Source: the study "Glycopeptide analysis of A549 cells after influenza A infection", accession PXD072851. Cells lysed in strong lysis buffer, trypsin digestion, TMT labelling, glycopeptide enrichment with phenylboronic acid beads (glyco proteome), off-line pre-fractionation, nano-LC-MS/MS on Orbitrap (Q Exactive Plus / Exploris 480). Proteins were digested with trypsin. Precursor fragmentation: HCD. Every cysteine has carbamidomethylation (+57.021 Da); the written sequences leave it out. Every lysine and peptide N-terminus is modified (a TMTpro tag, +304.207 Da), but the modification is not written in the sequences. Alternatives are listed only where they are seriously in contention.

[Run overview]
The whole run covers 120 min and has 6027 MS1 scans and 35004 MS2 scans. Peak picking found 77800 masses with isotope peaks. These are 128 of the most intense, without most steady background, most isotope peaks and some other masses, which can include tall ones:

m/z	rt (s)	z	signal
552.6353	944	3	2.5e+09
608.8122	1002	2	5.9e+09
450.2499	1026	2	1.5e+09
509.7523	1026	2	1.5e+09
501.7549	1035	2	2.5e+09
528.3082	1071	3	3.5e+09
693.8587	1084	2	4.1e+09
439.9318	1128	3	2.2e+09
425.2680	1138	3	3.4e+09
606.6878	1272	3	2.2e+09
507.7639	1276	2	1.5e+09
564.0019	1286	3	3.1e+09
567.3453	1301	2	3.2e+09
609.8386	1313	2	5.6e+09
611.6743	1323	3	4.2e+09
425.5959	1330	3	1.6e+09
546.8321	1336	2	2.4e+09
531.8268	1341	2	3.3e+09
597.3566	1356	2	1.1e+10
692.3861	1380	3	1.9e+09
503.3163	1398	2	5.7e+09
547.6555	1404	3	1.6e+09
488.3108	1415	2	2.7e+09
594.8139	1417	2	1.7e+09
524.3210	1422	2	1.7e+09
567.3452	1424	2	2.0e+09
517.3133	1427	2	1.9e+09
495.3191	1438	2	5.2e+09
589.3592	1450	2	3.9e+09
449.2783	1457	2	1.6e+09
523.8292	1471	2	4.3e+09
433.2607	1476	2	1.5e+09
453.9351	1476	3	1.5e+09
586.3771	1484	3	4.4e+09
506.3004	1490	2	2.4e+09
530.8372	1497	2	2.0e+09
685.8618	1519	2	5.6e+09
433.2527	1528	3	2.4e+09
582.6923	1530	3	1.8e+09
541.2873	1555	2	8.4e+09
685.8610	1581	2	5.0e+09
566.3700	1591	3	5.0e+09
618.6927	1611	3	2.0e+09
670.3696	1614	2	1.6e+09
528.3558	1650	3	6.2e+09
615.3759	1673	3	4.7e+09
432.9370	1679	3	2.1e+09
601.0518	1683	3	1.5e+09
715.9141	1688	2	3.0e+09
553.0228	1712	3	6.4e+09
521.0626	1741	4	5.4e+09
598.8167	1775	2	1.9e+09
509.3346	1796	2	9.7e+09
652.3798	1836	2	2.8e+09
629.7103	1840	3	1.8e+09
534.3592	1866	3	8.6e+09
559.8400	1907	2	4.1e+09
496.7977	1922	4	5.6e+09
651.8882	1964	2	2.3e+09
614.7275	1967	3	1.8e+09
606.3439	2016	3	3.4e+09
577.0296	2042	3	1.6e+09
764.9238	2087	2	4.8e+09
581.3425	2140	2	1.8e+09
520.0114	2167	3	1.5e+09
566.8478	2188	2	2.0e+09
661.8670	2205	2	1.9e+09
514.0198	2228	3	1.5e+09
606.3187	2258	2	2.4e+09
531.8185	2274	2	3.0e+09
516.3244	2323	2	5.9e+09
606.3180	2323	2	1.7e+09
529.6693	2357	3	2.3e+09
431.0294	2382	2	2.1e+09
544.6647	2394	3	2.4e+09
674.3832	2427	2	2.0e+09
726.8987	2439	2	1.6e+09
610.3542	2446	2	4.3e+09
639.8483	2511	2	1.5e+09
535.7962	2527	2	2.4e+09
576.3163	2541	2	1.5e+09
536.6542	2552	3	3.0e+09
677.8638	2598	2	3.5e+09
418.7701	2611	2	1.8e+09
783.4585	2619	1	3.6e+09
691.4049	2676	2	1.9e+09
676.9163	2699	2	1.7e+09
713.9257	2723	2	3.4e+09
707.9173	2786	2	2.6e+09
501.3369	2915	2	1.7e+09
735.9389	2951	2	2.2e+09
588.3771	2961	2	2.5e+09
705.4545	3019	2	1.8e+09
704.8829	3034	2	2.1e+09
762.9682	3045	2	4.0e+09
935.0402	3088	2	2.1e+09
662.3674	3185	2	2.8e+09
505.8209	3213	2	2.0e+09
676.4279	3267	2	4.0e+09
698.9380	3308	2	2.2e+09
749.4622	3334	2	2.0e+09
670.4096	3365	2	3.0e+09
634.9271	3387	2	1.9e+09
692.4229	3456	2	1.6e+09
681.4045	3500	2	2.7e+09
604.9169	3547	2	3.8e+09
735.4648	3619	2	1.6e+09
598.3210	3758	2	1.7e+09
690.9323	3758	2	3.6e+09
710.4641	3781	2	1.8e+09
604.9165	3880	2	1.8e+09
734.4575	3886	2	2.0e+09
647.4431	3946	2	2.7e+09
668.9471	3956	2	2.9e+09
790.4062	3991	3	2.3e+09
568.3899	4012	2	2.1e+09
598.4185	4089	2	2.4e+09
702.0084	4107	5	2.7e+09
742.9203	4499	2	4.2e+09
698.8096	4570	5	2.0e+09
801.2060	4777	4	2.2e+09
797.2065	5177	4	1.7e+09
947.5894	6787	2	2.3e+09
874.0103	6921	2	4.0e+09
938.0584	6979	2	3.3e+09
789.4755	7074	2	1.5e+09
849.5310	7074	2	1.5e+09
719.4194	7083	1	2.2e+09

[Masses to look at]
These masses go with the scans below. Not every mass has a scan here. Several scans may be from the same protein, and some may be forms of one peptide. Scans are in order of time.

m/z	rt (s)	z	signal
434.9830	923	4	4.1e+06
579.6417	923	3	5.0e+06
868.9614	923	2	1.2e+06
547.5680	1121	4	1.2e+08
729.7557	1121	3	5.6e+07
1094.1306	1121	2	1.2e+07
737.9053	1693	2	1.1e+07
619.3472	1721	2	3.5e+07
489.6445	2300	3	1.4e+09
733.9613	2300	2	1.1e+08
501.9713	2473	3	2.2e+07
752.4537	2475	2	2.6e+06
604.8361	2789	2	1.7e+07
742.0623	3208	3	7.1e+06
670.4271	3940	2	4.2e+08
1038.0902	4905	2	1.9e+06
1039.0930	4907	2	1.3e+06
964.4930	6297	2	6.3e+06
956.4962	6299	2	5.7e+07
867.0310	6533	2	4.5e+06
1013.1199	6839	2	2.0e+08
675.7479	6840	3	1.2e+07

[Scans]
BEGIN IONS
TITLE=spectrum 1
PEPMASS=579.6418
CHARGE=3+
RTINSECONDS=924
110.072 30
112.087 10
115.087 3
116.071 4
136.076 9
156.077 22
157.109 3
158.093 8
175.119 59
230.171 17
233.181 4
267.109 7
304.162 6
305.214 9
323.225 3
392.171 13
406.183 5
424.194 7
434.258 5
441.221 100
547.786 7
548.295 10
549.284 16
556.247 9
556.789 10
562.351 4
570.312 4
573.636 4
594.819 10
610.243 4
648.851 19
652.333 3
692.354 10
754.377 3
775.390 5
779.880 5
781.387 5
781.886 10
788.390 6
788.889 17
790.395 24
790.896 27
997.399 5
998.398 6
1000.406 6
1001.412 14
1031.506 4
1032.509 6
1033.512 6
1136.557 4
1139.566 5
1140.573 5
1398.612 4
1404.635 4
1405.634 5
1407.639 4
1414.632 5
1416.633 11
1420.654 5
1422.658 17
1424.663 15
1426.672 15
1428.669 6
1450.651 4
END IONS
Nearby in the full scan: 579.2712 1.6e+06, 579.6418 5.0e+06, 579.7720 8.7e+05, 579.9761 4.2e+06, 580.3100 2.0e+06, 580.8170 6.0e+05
Fragment matches: 175.119 y1 +R, 304.162 y2 +E, 441.221 y3 +H, 556.247 y4 +D, 594.819 y7++ +AKE, 652.333 y8++ +D, 434.258 b1 +E, 549.284 b2 +D, 648.851 b6++, 157.109 y1-H2O, 158.093 y1-NH3, 424.194 y3-NH3, 573.636 parent-H2O+++, 267.109 internal HE, 562.351 internal KE, 110.072 H immonium, 112.087 R-NH3 immonium, 305.214 tag ion
Possible identities:
#1 EDAKEDHER - 0.99

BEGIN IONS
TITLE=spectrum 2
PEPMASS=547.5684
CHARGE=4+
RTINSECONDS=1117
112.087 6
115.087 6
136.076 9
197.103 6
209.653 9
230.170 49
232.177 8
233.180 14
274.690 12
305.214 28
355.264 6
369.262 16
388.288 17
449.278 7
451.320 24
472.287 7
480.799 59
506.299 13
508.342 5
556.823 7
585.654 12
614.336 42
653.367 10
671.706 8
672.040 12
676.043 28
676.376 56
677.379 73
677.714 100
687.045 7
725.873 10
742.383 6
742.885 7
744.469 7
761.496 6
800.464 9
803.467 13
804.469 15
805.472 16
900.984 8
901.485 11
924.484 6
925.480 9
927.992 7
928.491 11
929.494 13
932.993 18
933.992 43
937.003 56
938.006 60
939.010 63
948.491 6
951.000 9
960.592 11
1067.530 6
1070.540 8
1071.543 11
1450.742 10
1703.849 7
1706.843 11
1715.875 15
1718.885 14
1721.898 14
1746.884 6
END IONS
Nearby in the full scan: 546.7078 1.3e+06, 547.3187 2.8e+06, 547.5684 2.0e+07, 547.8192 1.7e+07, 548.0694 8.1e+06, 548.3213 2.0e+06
Fragment matches: 451.320 y1 +K, 274.690 y2++ +P, 761.496 y4 +GR, 960.592 y6 +QA, 480.799 y6++, 1450.742 y10, 725.873 y10++, 369.262 b1++ +K, 449.278 b2++ +C, 506.299 b3++ +N, 556.823 b4++ +T, 614.336 b5++ +D, 744.469 y4-NH3, 472.287 y6-NH3++, 112.087 R-NH3 immonium, 305.214 tag ion
Possible identities:
#1 KCNTDQAGRPK - 0.99

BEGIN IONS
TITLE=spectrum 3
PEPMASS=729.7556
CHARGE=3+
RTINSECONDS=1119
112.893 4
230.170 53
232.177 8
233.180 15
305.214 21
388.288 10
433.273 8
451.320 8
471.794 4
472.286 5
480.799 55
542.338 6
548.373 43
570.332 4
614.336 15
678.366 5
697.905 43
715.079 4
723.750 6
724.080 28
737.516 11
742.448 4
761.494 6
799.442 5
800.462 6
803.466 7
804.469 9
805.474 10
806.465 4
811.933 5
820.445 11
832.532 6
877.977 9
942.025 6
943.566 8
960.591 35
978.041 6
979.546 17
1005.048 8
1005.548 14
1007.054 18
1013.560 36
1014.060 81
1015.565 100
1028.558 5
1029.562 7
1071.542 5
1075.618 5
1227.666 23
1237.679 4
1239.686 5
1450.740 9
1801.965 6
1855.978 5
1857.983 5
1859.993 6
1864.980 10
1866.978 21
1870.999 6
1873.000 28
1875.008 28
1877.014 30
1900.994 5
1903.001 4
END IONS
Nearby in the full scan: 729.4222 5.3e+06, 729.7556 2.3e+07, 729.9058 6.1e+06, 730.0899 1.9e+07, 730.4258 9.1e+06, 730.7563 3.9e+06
Same neutral mass as scan 2, at another charge and at about the same time. Recurring here: scan 2's b5++, y1, y4, y6, y6++ and y10.
Fragment matches: 451.320 y1 +K, 548.373 y2 +P, 761.494 y4 +GR, 832.532 y5 +A, 960.591 y6 +Q, 480.799 y6++, 1075.618 y7 +D, 1450.740 y10 +CNT, 737.516 b1 +K, 1227.666 b5, 614.336 b5++, 678.366 b6++ +Q, 820.445 b9++ +AGR, 943.566 y6-NH3, 472.286 y6-NH3++, 811.933 b9-NH3++, 723.750 parent-H2O+++, 724.080 parent-NH3+++, 305.214 tag ion
Possible identities:
#1 KCNTDQAGRPK - 0.99

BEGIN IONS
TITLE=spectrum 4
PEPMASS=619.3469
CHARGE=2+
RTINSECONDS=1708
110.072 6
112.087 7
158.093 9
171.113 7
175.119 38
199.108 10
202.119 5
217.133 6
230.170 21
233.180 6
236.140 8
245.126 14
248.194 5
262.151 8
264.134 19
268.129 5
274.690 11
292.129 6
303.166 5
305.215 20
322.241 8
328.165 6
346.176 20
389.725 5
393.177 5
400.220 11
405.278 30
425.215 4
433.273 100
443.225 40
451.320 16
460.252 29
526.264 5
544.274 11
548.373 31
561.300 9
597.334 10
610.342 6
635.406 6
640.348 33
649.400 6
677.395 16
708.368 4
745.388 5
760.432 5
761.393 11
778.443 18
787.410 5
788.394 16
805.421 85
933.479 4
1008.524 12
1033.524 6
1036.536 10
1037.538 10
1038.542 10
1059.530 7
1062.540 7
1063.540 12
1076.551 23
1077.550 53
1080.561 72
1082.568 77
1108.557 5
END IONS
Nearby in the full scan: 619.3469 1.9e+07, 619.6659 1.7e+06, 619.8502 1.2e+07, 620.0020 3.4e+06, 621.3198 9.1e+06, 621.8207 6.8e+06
Fragment matches: 175.119 y1 +R, 262.151 y2 +S, 460.252 y4 +PT, 561.300 y5 +T, 708.368 y6 +F, 805.421 y7 +P, 433.273 b1 +Q, 677.395 b3 +PF, 778.443 b4 +T, 158.093 y1-NH3, 245.126 y2-NH3, 346.176 y3-NH3, 443.225 y4-NH3, 544.274 y5-NH3, 787.410 y7-H2O, 788.394 y7-NH3, 760.432 b4-H2O, 405.278 a1, 649.400 a3, 610.342 parent-H2O++, 171.113 internal TP-CO, 199.108 internal TP, 112.087 R-NH3 immonium, 305.215 tag ion
Possible identities:
#1 QPFTPTSR - 0.99

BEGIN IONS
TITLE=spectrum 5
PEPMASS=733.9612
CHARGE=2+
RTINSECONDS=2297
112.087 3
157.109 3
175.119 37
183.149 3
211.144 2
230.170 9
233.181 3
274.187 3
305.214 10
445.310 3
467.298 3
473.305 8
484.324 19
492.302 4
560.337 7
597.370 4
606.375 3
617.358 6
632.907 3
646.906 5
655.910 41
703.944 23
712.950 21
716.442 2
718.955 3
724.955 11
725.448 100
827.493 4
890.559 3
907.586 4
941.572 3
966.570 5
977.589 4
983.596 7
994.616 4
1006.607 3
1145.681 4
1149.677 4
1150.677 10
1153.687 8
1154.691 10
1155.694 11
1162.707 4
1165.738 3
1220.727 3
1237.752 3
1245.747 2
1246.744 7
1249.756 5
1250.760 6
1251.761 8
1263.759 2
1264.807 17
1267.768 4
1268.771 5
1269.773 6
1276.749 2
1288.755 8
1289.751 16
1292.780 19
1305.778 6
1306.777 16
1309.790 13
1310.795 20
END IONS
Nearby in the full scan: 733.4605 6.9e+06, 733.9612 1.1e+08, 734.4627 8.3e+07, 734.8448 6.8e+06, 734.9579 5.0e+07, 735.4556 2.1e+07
Fragment matches: 175.119 y1 +R, 274.187 y2 +V, 484.324 y4 +PI, 907.586 y8, 994.616 y9 +S, 473.305 b2 +PA, 560.337 b3 +S, 617.358 b4 +G, 827.493 b6 +PI, 983.596 b7 +R, 492.302 b7++, 597.370 b9++ +PI, 646.906 b10++ +V, 157.109 y1-H2O, 467.298 y4-NH3, 890.559 y8-NH3, 977.589 y9-NH3, 966.570 b7-NH3, 445.310 a2, 724.955 parent-H2O++, 725.448 parent-NH3++, 183.149 internal PI-CO, 211.144 internal PI, 112.087 R-NH3 immonium, 305.214 tag ion
Possible identities:
#1 PASGPIRPIVR - 0.99

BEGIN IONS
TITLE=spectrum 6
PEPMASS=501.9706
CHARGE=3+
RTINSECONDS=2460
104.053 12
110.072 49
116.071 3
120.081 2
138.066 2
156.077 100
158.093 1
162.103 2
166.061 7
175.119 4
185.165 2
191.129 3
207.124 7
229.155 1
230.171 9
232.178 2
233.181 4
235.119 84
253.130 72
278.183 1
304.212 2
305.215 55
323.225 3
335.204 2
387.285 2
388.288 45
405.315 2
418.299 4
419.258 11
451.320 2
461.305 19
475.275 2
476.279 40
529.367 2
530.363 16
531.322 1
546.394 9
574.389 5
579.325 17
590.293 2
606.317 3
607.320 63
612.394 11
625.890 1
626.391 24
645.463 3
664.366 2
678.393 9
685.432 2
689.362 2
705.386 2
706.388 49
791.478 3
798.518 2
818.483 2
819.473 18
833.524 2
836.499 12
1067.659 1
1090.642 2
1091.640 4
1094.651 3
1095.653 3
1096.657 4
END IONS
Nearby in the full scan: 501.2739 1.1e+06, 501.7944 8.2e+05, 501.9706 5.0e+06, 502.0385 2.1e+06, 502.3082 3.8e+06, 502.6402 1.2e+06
Fragment matches: 156.077 y1 +H, 253.130 y2 +P, 685.432 y3 +K, 798.518 y4 +L, 419.258 b1 +N, 476.279 b2 +G, 607.320 b3 +M, 706.388 b4 +V, 819.473 b5 +L, 626.391 b6++ +K, 138.066 y1-H2O, 235.119 y2-H2O, 590.293 b3-NH3, 689.362 b4-NH3, 579.325 a3, 678.393 a4, 791.478 a5, 530.363 internal KP, 546.394 internal LK, 645.463 internal VLK, 104.053 M immonium, 110.072 H immonium, 305.215 tag ion
Possible identities:
#1 NGMVLKPH - 0.99

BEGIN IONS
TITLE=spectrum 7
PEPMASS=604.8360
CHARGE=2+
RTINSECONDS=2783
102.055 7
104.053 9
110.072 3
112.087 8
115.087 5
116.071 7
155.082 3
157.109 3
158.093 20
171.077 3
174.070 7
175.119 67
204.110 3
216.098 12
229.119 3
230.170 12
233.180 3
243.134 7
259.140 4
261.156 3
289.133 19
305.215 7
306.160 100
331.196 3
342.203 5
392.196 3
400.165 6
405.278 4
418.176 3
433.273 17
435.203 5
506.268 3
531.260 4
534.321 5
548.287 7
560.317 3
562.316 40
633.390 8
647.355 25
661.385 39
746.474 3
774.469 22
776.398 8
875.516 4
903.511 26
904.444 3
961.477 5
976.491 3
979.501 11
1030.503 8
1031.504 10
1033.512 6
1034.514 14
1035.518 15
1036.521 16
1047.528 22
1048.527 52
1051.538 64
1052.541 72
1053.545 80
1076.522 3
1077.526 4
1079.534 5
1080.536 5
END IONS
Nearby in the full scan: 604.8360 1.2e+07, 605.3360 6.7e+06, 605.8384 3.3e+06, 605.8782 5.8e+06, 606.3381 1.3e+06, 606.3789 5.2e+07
Fragment matches: 175.119 y1 +R, 306.160 y2 +M, 435.203 y3 +E, 548.287 y4 +L, 647.355 y5 +V, 776.398 y6 +E, 433.273 b1 +Q, 562.316 b2 +E, 661.385 b3 +V, 774.469 b4 +L, 903.511 b5 +E, 157.109 y1-H2O, 158.093 y1-NH3, 289.133 y2-NH3, 418.176 y3-NH3, 531.260 y4-NH3, 405.278 a1, 534.321 a2, 633.390 a3, 746.474 a4, 875.516 a5, 229.119 internal EV, 243.134 internal LE, 342.203 internal EVL, 102.055 E immonium, 104.053 M immonium, 112.087 R-NH3 immonium, 305.215 tag ion
Possible identities:
#1 QEVLEMR - 0.99

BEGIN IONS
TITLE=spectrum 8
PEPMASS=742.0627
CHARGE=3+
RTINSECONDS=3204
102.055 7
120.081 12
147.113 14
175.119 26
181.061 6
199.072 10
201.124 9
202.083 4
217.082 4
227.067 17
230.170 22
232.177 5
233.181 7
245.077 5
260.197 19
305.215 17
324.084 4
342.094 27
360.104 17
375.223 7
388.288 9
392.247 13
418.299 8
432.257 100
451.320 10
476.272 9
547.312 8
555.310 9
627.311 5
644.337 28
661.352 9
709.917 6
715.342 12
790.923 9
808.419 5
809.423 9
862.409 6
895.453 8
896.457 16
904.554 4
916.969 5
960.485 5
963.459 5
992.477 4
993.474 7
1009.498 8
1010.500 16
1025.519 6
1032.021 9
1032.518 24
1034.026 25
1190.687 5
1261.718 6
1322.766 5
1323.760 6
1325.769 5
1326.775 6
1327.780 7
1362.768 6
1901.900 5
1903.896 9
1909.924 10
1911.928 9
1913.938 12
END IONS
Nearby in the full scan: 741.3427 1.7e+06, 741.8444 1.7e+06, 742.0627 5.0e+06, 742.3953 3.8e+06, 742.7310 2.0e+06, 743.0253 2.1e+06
Fragment matches: 175.119 y1 +R, 432.257 y4 +GSI, 644.337 y6 +PD, 1190.687 y8 +NK, 1261.718 y9 +A, 1362.768 y10 +T, 916.969 y13++ +YCF, 392.247 b1 +S, 555.310 b2 +Y, 715.342 b3 +C, 862.409 b4 +F, 963.459 b5 +T, 790.923 b8++ +ANK, 627.311 y6-NH3, 960.485 b12-NH3++, 120.081 F immonium, 305.215 tag ion
Possible identities:
#1 SYCFTANKPDGSIR - 0.99

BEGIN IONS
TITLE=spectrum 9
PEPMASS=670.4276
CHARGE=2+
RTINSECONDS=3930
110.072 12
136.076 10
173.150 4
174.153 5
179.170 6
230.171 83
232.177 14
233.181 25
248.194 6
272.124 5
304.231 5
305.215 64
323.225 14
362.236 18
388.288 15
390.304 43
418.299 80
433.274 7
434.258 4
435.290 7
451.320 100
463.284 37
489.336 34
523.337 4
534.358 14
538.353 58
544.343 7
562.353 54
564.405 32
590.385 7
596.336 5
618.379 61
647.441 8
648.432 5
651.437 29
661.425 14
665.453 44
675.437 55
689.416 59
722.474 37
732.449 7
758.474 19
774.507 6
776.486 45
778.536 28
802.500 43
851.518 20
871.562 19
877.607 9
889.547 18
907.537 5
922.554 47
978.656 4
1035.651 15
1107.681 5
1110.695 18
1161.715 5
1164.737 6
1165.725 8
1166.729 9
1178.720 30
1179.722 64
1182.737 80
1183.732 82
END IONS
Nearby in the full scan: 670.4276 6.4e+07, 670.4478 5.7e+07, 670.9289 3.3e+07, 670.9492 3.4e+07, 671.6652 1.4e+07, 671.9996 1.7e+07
Fragment matches: 451.320 y1 +K, 538.353 y2 +S, 651.437 y3 +L, 722.474 y4 +A, 851.518 y5 +E, 922.554 y6 +A, 418.299 b1 +I, 489.336 b2 +A, 618.379 b3 +E, 689.416 b4 +A, 802.500 b5 +L, 390.304 a1, 590.385 a3, 774.507 a5, 661.425 parent-H2O++, 272.124 internal AEA, 305.215 tag ion
Possible identities:
#1 IAEALSK - 0.99

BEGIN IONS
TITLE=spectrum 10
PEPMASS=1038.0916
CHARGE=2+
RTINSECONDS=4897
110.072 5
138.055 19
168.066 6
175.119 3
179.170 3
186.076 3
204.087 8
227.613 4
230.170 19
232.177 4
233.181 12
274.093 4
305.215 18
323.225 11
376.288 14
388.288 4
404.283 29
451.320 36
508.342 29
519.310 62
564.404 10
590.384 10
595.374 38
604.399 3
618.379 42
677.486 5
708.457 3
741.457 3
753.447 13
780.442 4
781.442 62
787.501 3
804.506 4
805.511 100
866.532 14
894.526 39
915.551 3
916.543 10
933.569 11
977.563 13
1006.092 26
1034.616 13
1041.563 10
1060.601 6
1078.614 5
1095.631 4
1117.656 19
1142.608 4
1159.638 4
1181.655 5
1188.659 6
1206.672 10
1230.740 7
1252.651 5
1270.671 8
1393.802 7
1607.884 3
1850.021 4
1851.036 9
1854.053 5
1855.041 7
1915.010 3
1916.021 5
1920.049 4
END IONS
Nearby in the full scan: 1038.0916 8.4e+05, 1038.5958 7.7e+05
Fragment matches: 451.320 y1 +K, 508.342 y2 +G, 595.374 y3 +S, 708.457 y4 +L, 805.511 y5 +P, 933.569 y6 +Q, 1034.616 y7 +T, 1181.655 y8 +M(ox), 404.283 b1 +V, 519.310 b2 +D, 618.379 b3 +V, 781.442 b4 +Y, 894.526 b5 +I, 1041.563 b6 +M(ox), 1142.608 b7 +T, 1270.671 b8 +Q, 787.501 y5-H2O, 915.551 y6-H2O, 916.543 y6-NH3, 1117.656 y8-CH4SO, 1230.740 y9-CH4SO, 1393.802 y10-CH4SO, 977.563 b6-CH4SO, 1078.614 b7-CH4SO, 1206.672 b8-CH4SO, 1252.651 b8-H2O, 376.288 a1, 590.384 a3, 753.447 a4, 866.532 a5, 1006.092 parent-CH4SO++, 305.215 tag ion
Possible identities:
#1 VDVYIM(ox)TQPLSGK - 0.99

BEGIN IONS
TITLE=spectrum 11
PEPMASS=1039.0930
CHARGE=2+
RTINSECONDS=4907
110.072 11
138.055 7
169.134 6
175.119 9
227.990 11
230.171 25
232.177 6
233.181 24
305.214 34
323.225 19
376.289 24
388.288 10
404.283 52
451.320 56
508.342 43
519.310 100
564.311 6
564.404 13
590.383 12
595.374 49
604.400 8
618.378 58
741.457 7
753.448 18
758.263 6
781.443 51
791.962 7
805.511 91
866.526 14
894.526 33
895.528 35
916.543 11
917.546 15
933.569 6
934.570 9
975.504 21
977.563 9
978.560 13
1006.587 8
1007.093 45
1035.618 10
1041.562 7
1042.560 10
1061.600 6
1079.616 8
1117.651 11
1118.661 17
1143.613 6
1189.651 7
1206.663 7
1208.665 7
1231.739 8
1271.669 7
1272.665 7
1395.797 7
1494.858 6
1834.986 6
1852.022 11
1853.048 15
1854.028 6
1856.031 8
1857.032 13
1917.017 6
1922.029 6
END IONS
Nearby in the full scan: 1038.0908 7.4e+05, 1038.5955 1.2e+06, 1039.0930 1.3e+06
Fragment matches: 451.320 y1 +K, 508.342 y2 +G, 595.374 y3 +S, 805.511 y5 +PL, 933.569 y6 +Q, 404.283 b1 +V, 519.310 b2 +D, 618.378 b3 +V, 781.443 b4 +Y, 894.526 b5 +I, 1041.562 b6 +M(ox), 916.543 y6-NH3, 1117.651 y8-CH4SO, 977.563 b6-CH4SO, 1206.663 b8-CH4SO, 376.289 a1, 590.383 a3, 753.448 a4, 866.526 a5, 305.214 tag ion, 895.528 b5 13C, 917.546 y6-NH3 13C, 934.570 y6 13C, 978.560 b6-CH4SO 13C, 1042.560 b6 13C, 1118.661 y8-CH4SO 13C
Possible identities:
#1 VDVYIM(ox)TQPLSGK via the M+2 peak - 0.99

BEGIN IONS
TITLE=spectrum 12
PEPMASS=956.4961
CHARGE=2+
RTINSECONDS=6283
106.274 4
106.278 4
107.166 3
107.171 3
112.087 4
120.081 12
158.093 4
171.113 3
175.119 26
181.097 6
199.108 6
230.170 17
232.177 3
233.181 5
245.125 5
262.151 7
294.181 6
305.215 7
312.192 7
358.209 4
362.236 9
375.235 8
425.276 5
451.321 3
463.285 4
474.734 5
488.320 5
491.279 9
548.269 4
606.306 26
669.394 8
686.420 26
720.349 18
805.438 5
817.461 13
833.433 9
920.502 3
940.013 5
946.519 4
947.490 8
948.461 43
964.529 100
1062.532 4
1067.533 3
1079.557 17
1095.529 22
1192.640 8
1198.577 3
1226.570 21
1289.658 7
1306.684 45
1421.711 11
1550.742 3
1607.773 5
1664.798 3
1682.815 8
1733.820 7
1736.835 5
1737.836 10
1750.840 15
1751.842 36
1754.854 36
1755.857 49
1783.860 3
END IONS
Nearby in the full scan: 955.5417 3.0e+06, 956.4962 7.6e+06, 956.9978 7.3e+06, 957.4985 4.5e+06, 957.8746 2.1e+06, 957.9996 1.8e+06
Fragment matches: 175.119 y1 +R, 262.151 y2 +S, 375.235 y3 +L, 488.320 y4 +I, 686.420 y6 +PT, 817.461 y7 +M, 964.529 y8 +F, 1079.557 y9 +D, 1192.640 y10 +I, 1306.684 y11 +N, 1421.711 y12 +D, 1550.742 y13 +E, 362.236 b1 +G, 491.279 b2 +E, 606.306 b3 +D, 720.349 b4 +N, 833.433 b5 +I, 948.461 b6 +D, 1095.529 b7 +F, 1226.570 b8 +M, 158.093 y1-NH3, 245.125 y2-NH3, 358.209 y3-NH3, 669.394 y6-NH3, 946.519 y8-H2O, 1062.532 y9-NH3, 1289.658 y11-NH3, 463.285 a2, 805.438 a5, 1067.533 a7, 1198.577 a8, 947.490 parent-H2O++, 171.113 internal PT-CO, 181.097 internal PT-H2O, 199.108 internal PT, 294.181 internal PTI-H2O, 312.192 internal PTI, 425.276 internal PTIL, 112.087 R-NH3 immonium, 120.081 F immonium, 305.215 tag ion
Possible identities:
#1 GEDNIDFMPTILSR - 0.99

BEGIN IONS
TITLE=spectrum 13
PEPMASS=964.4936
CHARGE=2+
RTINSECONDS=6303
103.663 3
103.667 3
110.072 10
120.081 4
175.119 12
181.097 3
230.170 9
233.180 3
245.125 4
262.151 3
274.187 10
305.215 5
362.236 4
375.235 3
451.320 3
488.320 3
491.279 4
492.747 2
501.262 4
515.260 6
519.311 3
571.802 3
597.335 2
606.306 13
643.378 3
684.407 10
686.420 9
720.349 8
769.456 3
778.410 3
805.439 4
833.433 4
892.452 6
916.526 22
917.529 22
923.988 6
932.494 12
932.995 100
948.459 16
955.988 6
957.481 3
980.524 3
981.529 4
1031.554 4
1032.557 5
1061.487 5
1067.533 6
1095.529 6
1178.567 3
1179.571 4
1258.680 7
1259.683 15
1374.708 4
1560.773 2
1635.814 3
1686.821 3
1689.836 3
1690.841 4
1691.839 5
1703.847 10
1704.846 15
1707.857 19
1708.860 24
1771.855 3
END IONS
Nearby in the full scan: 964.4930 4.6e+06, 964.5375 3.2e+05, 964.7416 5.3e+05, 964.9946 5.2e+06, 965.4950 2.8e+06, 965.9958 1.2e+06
Relative to scan 12, this peptide measures about 16.00 Da heavier. Recurring here: scan 12's b5, b6, b7, y1, y2, y3, y4 and y6. Moved by the same mass: scan 12's y8 to 980.524.
Fragment matches: 175.119 y1 +R, 262.151 y2 +S, 375.235 y3 +L, 488.320 y4 +I, 686.420 y6 +PT, 980.524 y8 +FM(ox), 362.236 b1 +G, 491.279 b2 +E, 606.306 b3 +D, 720.349 b4 +N, 833.433 b5 +I, 948.459 b6 +D, 1095.529 b7 +F, 245.125 y2-NH3, 769.456 y7-CH4SO, 916.526 y8-CH4SO, 1031.554 y9-CH4SO, 1258.680 y11-CH4SO, 1178.567 b8-CH4SO, 805.439 a5, 1067.533 a7, 932.494 parent-CH4SO++, 955.988 parent-NH3++, 120.081 F immonium, 305.215 tag ion, 917.529 y8-CH4SO 13C, 981.529 y8 13C, 1032.557 y9-CH4SO 13C, 1179.571 b8-CH4SO 13C
Possible identities:
#1 GEDNIDFM(ox)PTILSR - 0.99

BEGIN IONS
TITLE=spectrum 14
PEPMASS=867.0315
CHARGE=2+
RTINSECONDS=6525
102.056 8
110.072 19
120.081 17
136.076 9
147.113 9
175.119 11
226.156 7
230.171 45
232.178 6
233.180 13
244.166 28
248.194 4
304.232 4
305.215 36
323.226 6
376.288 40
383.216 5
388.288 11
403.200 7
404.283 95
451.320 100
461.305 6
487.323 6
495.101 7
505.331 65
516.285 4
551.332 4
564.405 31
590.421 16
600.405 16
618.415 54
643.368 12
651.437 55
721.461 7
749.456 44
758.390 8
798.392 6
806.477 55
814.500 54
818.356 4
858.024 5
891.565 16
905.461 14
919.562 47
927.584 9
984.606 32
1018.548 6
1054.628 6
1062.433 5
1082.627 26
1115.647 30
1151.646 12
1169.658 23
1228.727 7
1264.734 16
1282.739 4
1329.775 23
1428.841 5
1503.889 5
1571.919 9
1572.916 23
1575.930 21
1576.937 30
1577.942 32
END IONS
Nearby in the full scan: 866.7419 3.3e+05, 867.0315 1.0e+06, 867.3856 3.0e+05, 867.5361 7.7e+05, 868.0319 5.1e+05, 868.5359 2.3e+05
Fragment matches: 451.320 y1 +K, 564.405 y2 +I, 651.437 y3 +S, 814.500 y4 +Y, 927.584 y5 +I, 984.606 y6 +G, 1115.647 y7 +M, 1228.727 y8 +I, 1329.775 y9 +T, 404.283 b1 +V, 505.331 b2 +T, 618.415 b3 +I, 749.456 b4 +M, 806.477 b5 +G, 919.562 b6 +I, 1082.627 b7 +Y, 1169.658 b8 +S, 1282.739 b9 +I, 487.323 b2-H2O, 600.405 b3-H2O, 1151.646 b8-H2O, 1264.734 b9-H2O, 376.288 a1, 590.421 a3, 721.461 a4, 891.565 a6, 1054.628 a7, 858.024 parent-H2O++, 403.200 internal TIMG, 136.076 Y immonium, 305.215 tag ion
Possible identities:
#1 VTIMGIYSIK - 0.99

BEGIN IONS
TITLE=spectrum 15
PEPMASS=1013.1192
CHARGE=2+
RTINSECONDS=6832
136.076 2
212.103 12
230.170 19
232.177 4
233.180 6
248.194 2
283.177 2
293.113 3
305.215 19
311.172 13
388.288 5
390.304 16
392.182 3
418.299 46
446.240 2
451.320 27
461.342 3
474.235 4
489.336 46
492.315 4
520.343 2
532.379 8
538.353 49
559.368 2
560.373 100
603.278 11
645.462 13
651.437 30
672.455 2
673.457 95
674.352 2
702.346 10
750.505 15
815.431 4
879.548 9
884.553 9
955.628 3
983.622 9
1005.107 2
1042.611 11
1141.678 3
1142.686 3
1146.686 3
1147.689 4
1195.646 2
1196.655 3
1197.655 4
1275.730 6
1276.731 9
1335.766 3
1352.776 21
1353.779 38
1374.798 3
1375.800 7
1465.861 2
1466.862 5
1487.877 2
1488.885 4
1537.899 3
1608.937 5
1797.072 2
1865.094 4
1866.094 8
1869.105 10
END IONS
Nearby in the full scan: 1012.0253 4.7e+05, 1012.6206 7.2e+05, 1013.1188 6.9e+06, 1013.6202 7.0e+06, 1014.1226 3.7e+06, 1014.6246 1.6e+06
Fragment matches: 451.320 y1 +K, 538.353 y2 +S, 651.437 y3 +I, 750.505 y4 +V, 879.548 y5 +E, 1042.611 y6 +Y, 1141.678 y7 +V, 1352.776 y9 +PN, 1465.861 y10 +L, 418.299 b1 +L, 489.336 b2 +A, 560.373 b3 +A, 673.457 b4 +L, 884.553 b6 +PN, 983.622 b7 +V, 1146.686 b8 +Y, 1275.730 b9 +E, 1374.798 b10 +V, 1487.877 b11 +I, 520.343 y2-H2O, 390.304 a1, 461.342 a2, 532.379 a3, 645.462 a4, 955.628 a7, 212.103 internal PN, 293.113 internal YE, 311.172 internal PNV, 392.182 internal VYE, 474.235 internal PNVY, 603.278 internal PNVYE, 702.346 internal PNVYEV, 136.076 Y immonium, 305.215 tag ion, 1142.686 y7 13C, 1147.689 b8 13C, 1276.731 b9 13C
Possible identities:
#1 LAALPNVYEVISK - 0.99

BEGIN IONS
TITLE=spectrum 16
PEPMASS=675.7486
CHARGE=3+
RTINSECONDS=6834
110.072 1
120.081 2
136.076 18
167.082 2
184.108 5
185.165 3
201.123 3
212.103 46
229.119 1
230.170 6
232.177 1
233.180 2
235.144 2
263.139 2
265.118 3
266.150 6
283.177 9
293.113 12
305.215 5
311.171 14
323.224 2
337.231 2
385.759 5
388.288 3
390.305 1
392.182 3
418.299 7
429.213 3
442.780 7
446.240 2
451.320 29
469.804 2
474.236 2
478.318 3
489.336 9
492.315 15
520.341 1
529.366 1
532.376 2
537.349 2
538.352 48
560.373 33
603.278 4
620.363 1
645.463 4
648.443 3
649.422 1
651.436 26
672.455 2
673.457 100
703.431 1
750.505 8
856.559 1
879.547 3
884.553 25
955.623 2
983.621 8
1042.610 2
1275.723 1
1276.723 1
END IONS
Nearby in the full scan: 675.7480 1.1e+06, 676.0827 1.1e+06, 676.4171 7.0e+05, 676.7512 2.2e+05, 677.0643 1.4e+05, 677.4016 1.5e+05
The same neutral mass as scan 15, at another charge and at about the same time. Recurring here: that scan's b7, b9, y1, y2, y3, y4, y5 and y6.
Fragment matches: 451.320 y1 +K, 538.352 y2 +S, 651.436 y3 +I, 750.505 y4 +V, 879.547 y5 +E, 1042.610 y6 +Y, 418.299 b1 +L, 489.336 b2 +A, 560.373 b3 +A, 673.457 b4 +L, 884.553 b6 +PN, 983.621 b7 +V, 1275.723 b9 +YE, 520.341 y2-H2O, 390.305 a1, 532.376 a3, 645.463 a4, 856.559 a6, 955.623 a7, 184.108 internal PN-CO, 201.123 internal IS, 212.103 internal PN, 229.119 internal EV, 235.144 internal VY-CO, 263.139 internal VY, 265.118 internal YE-CO, 293.113 internal YE, 311.171 internal PNV, 392.182 internal VYE, 474.236 internal PNVY, 603.278 internal PNVYE, 136.076 Y immonium, 305.215 tag ion, 1276.723 b9 13C
Possible identities:
#1 LAALPNVYEVISK - 0.99

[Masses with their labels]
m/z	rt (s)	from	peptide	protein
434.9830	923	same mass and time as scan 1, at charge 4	EDAKEDHER	NUP107
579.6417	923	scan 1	EDAKEDHER	NUP107
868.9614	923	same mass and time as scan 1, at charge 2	EDAKEDHER	NUP107
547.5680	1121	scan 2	KCNTDQAGRPK	MCM5
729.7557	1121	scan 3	KCNTDQAGRPK	MCM5
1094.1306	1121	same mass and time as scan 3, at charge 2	KCNTDQAGRPK	MCM5
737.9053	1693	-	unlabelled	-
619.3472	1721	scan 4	QPFTPTSR	NUP107
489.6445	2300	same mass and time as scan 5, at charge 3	PASGPIRPIVR	RPL13
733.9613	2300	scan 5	PASGPIRPIVR	RPL13
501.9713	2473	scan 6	NGMVLKPH	RPL13
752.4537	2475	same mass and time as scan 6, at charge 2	NGMVLKPH	RPL13
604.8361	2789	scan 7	QEVLEMR	TACC1 (or a close relative)
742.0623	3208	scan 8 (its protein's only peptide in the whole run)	SYCFTANKPDGSIR	ALG8 (rests on one peptide)
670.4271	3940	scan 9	IAEALSK	MCM5
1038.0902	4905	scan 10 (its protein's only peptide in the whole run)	VDVYIM(ox)TQPLSGK	PITPNM1 (rests on one peptide)
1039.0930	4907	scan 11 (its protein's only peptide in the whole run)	VDVYIM(ox)TQPLSGK via the M+2 peak	PITPNM1 (rests on one peptide)
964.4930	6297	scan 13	GEDNIDFM(ox)PTILSR	MCM5
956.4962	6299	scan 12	GEDNIDFMPTILSR	MCM5
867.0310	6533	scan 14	VTIMGIYSIK	MCM5
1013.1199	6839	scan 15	LAALPNVYEVISK	MCM5
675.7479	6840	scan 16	LAALPNVYEVISK	MCM5

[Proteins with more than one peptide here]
- Scans 1 and 4: 2 peptides of Nuclear pore complex protein Nup107 (NUP107, P57740). These scans cover residues 61-68 and 834-842 of its 925 residues.
- Scans 2, 3, 9, 12, 13, 14, 15 and 16: 5 peptides of DNA replication licensing factor MCM5 (MCM5, P33992). These scans cover residues 196-206, 263-272, 325-337, 500-513 and 619-625 of its 734 residues.
- Scans 5 and 6: 2 peptides of Large ribosomal subunit protein eL13 (RPL13, P26373). These scans cover residues 6-13 and 50-60 of its 211 residues.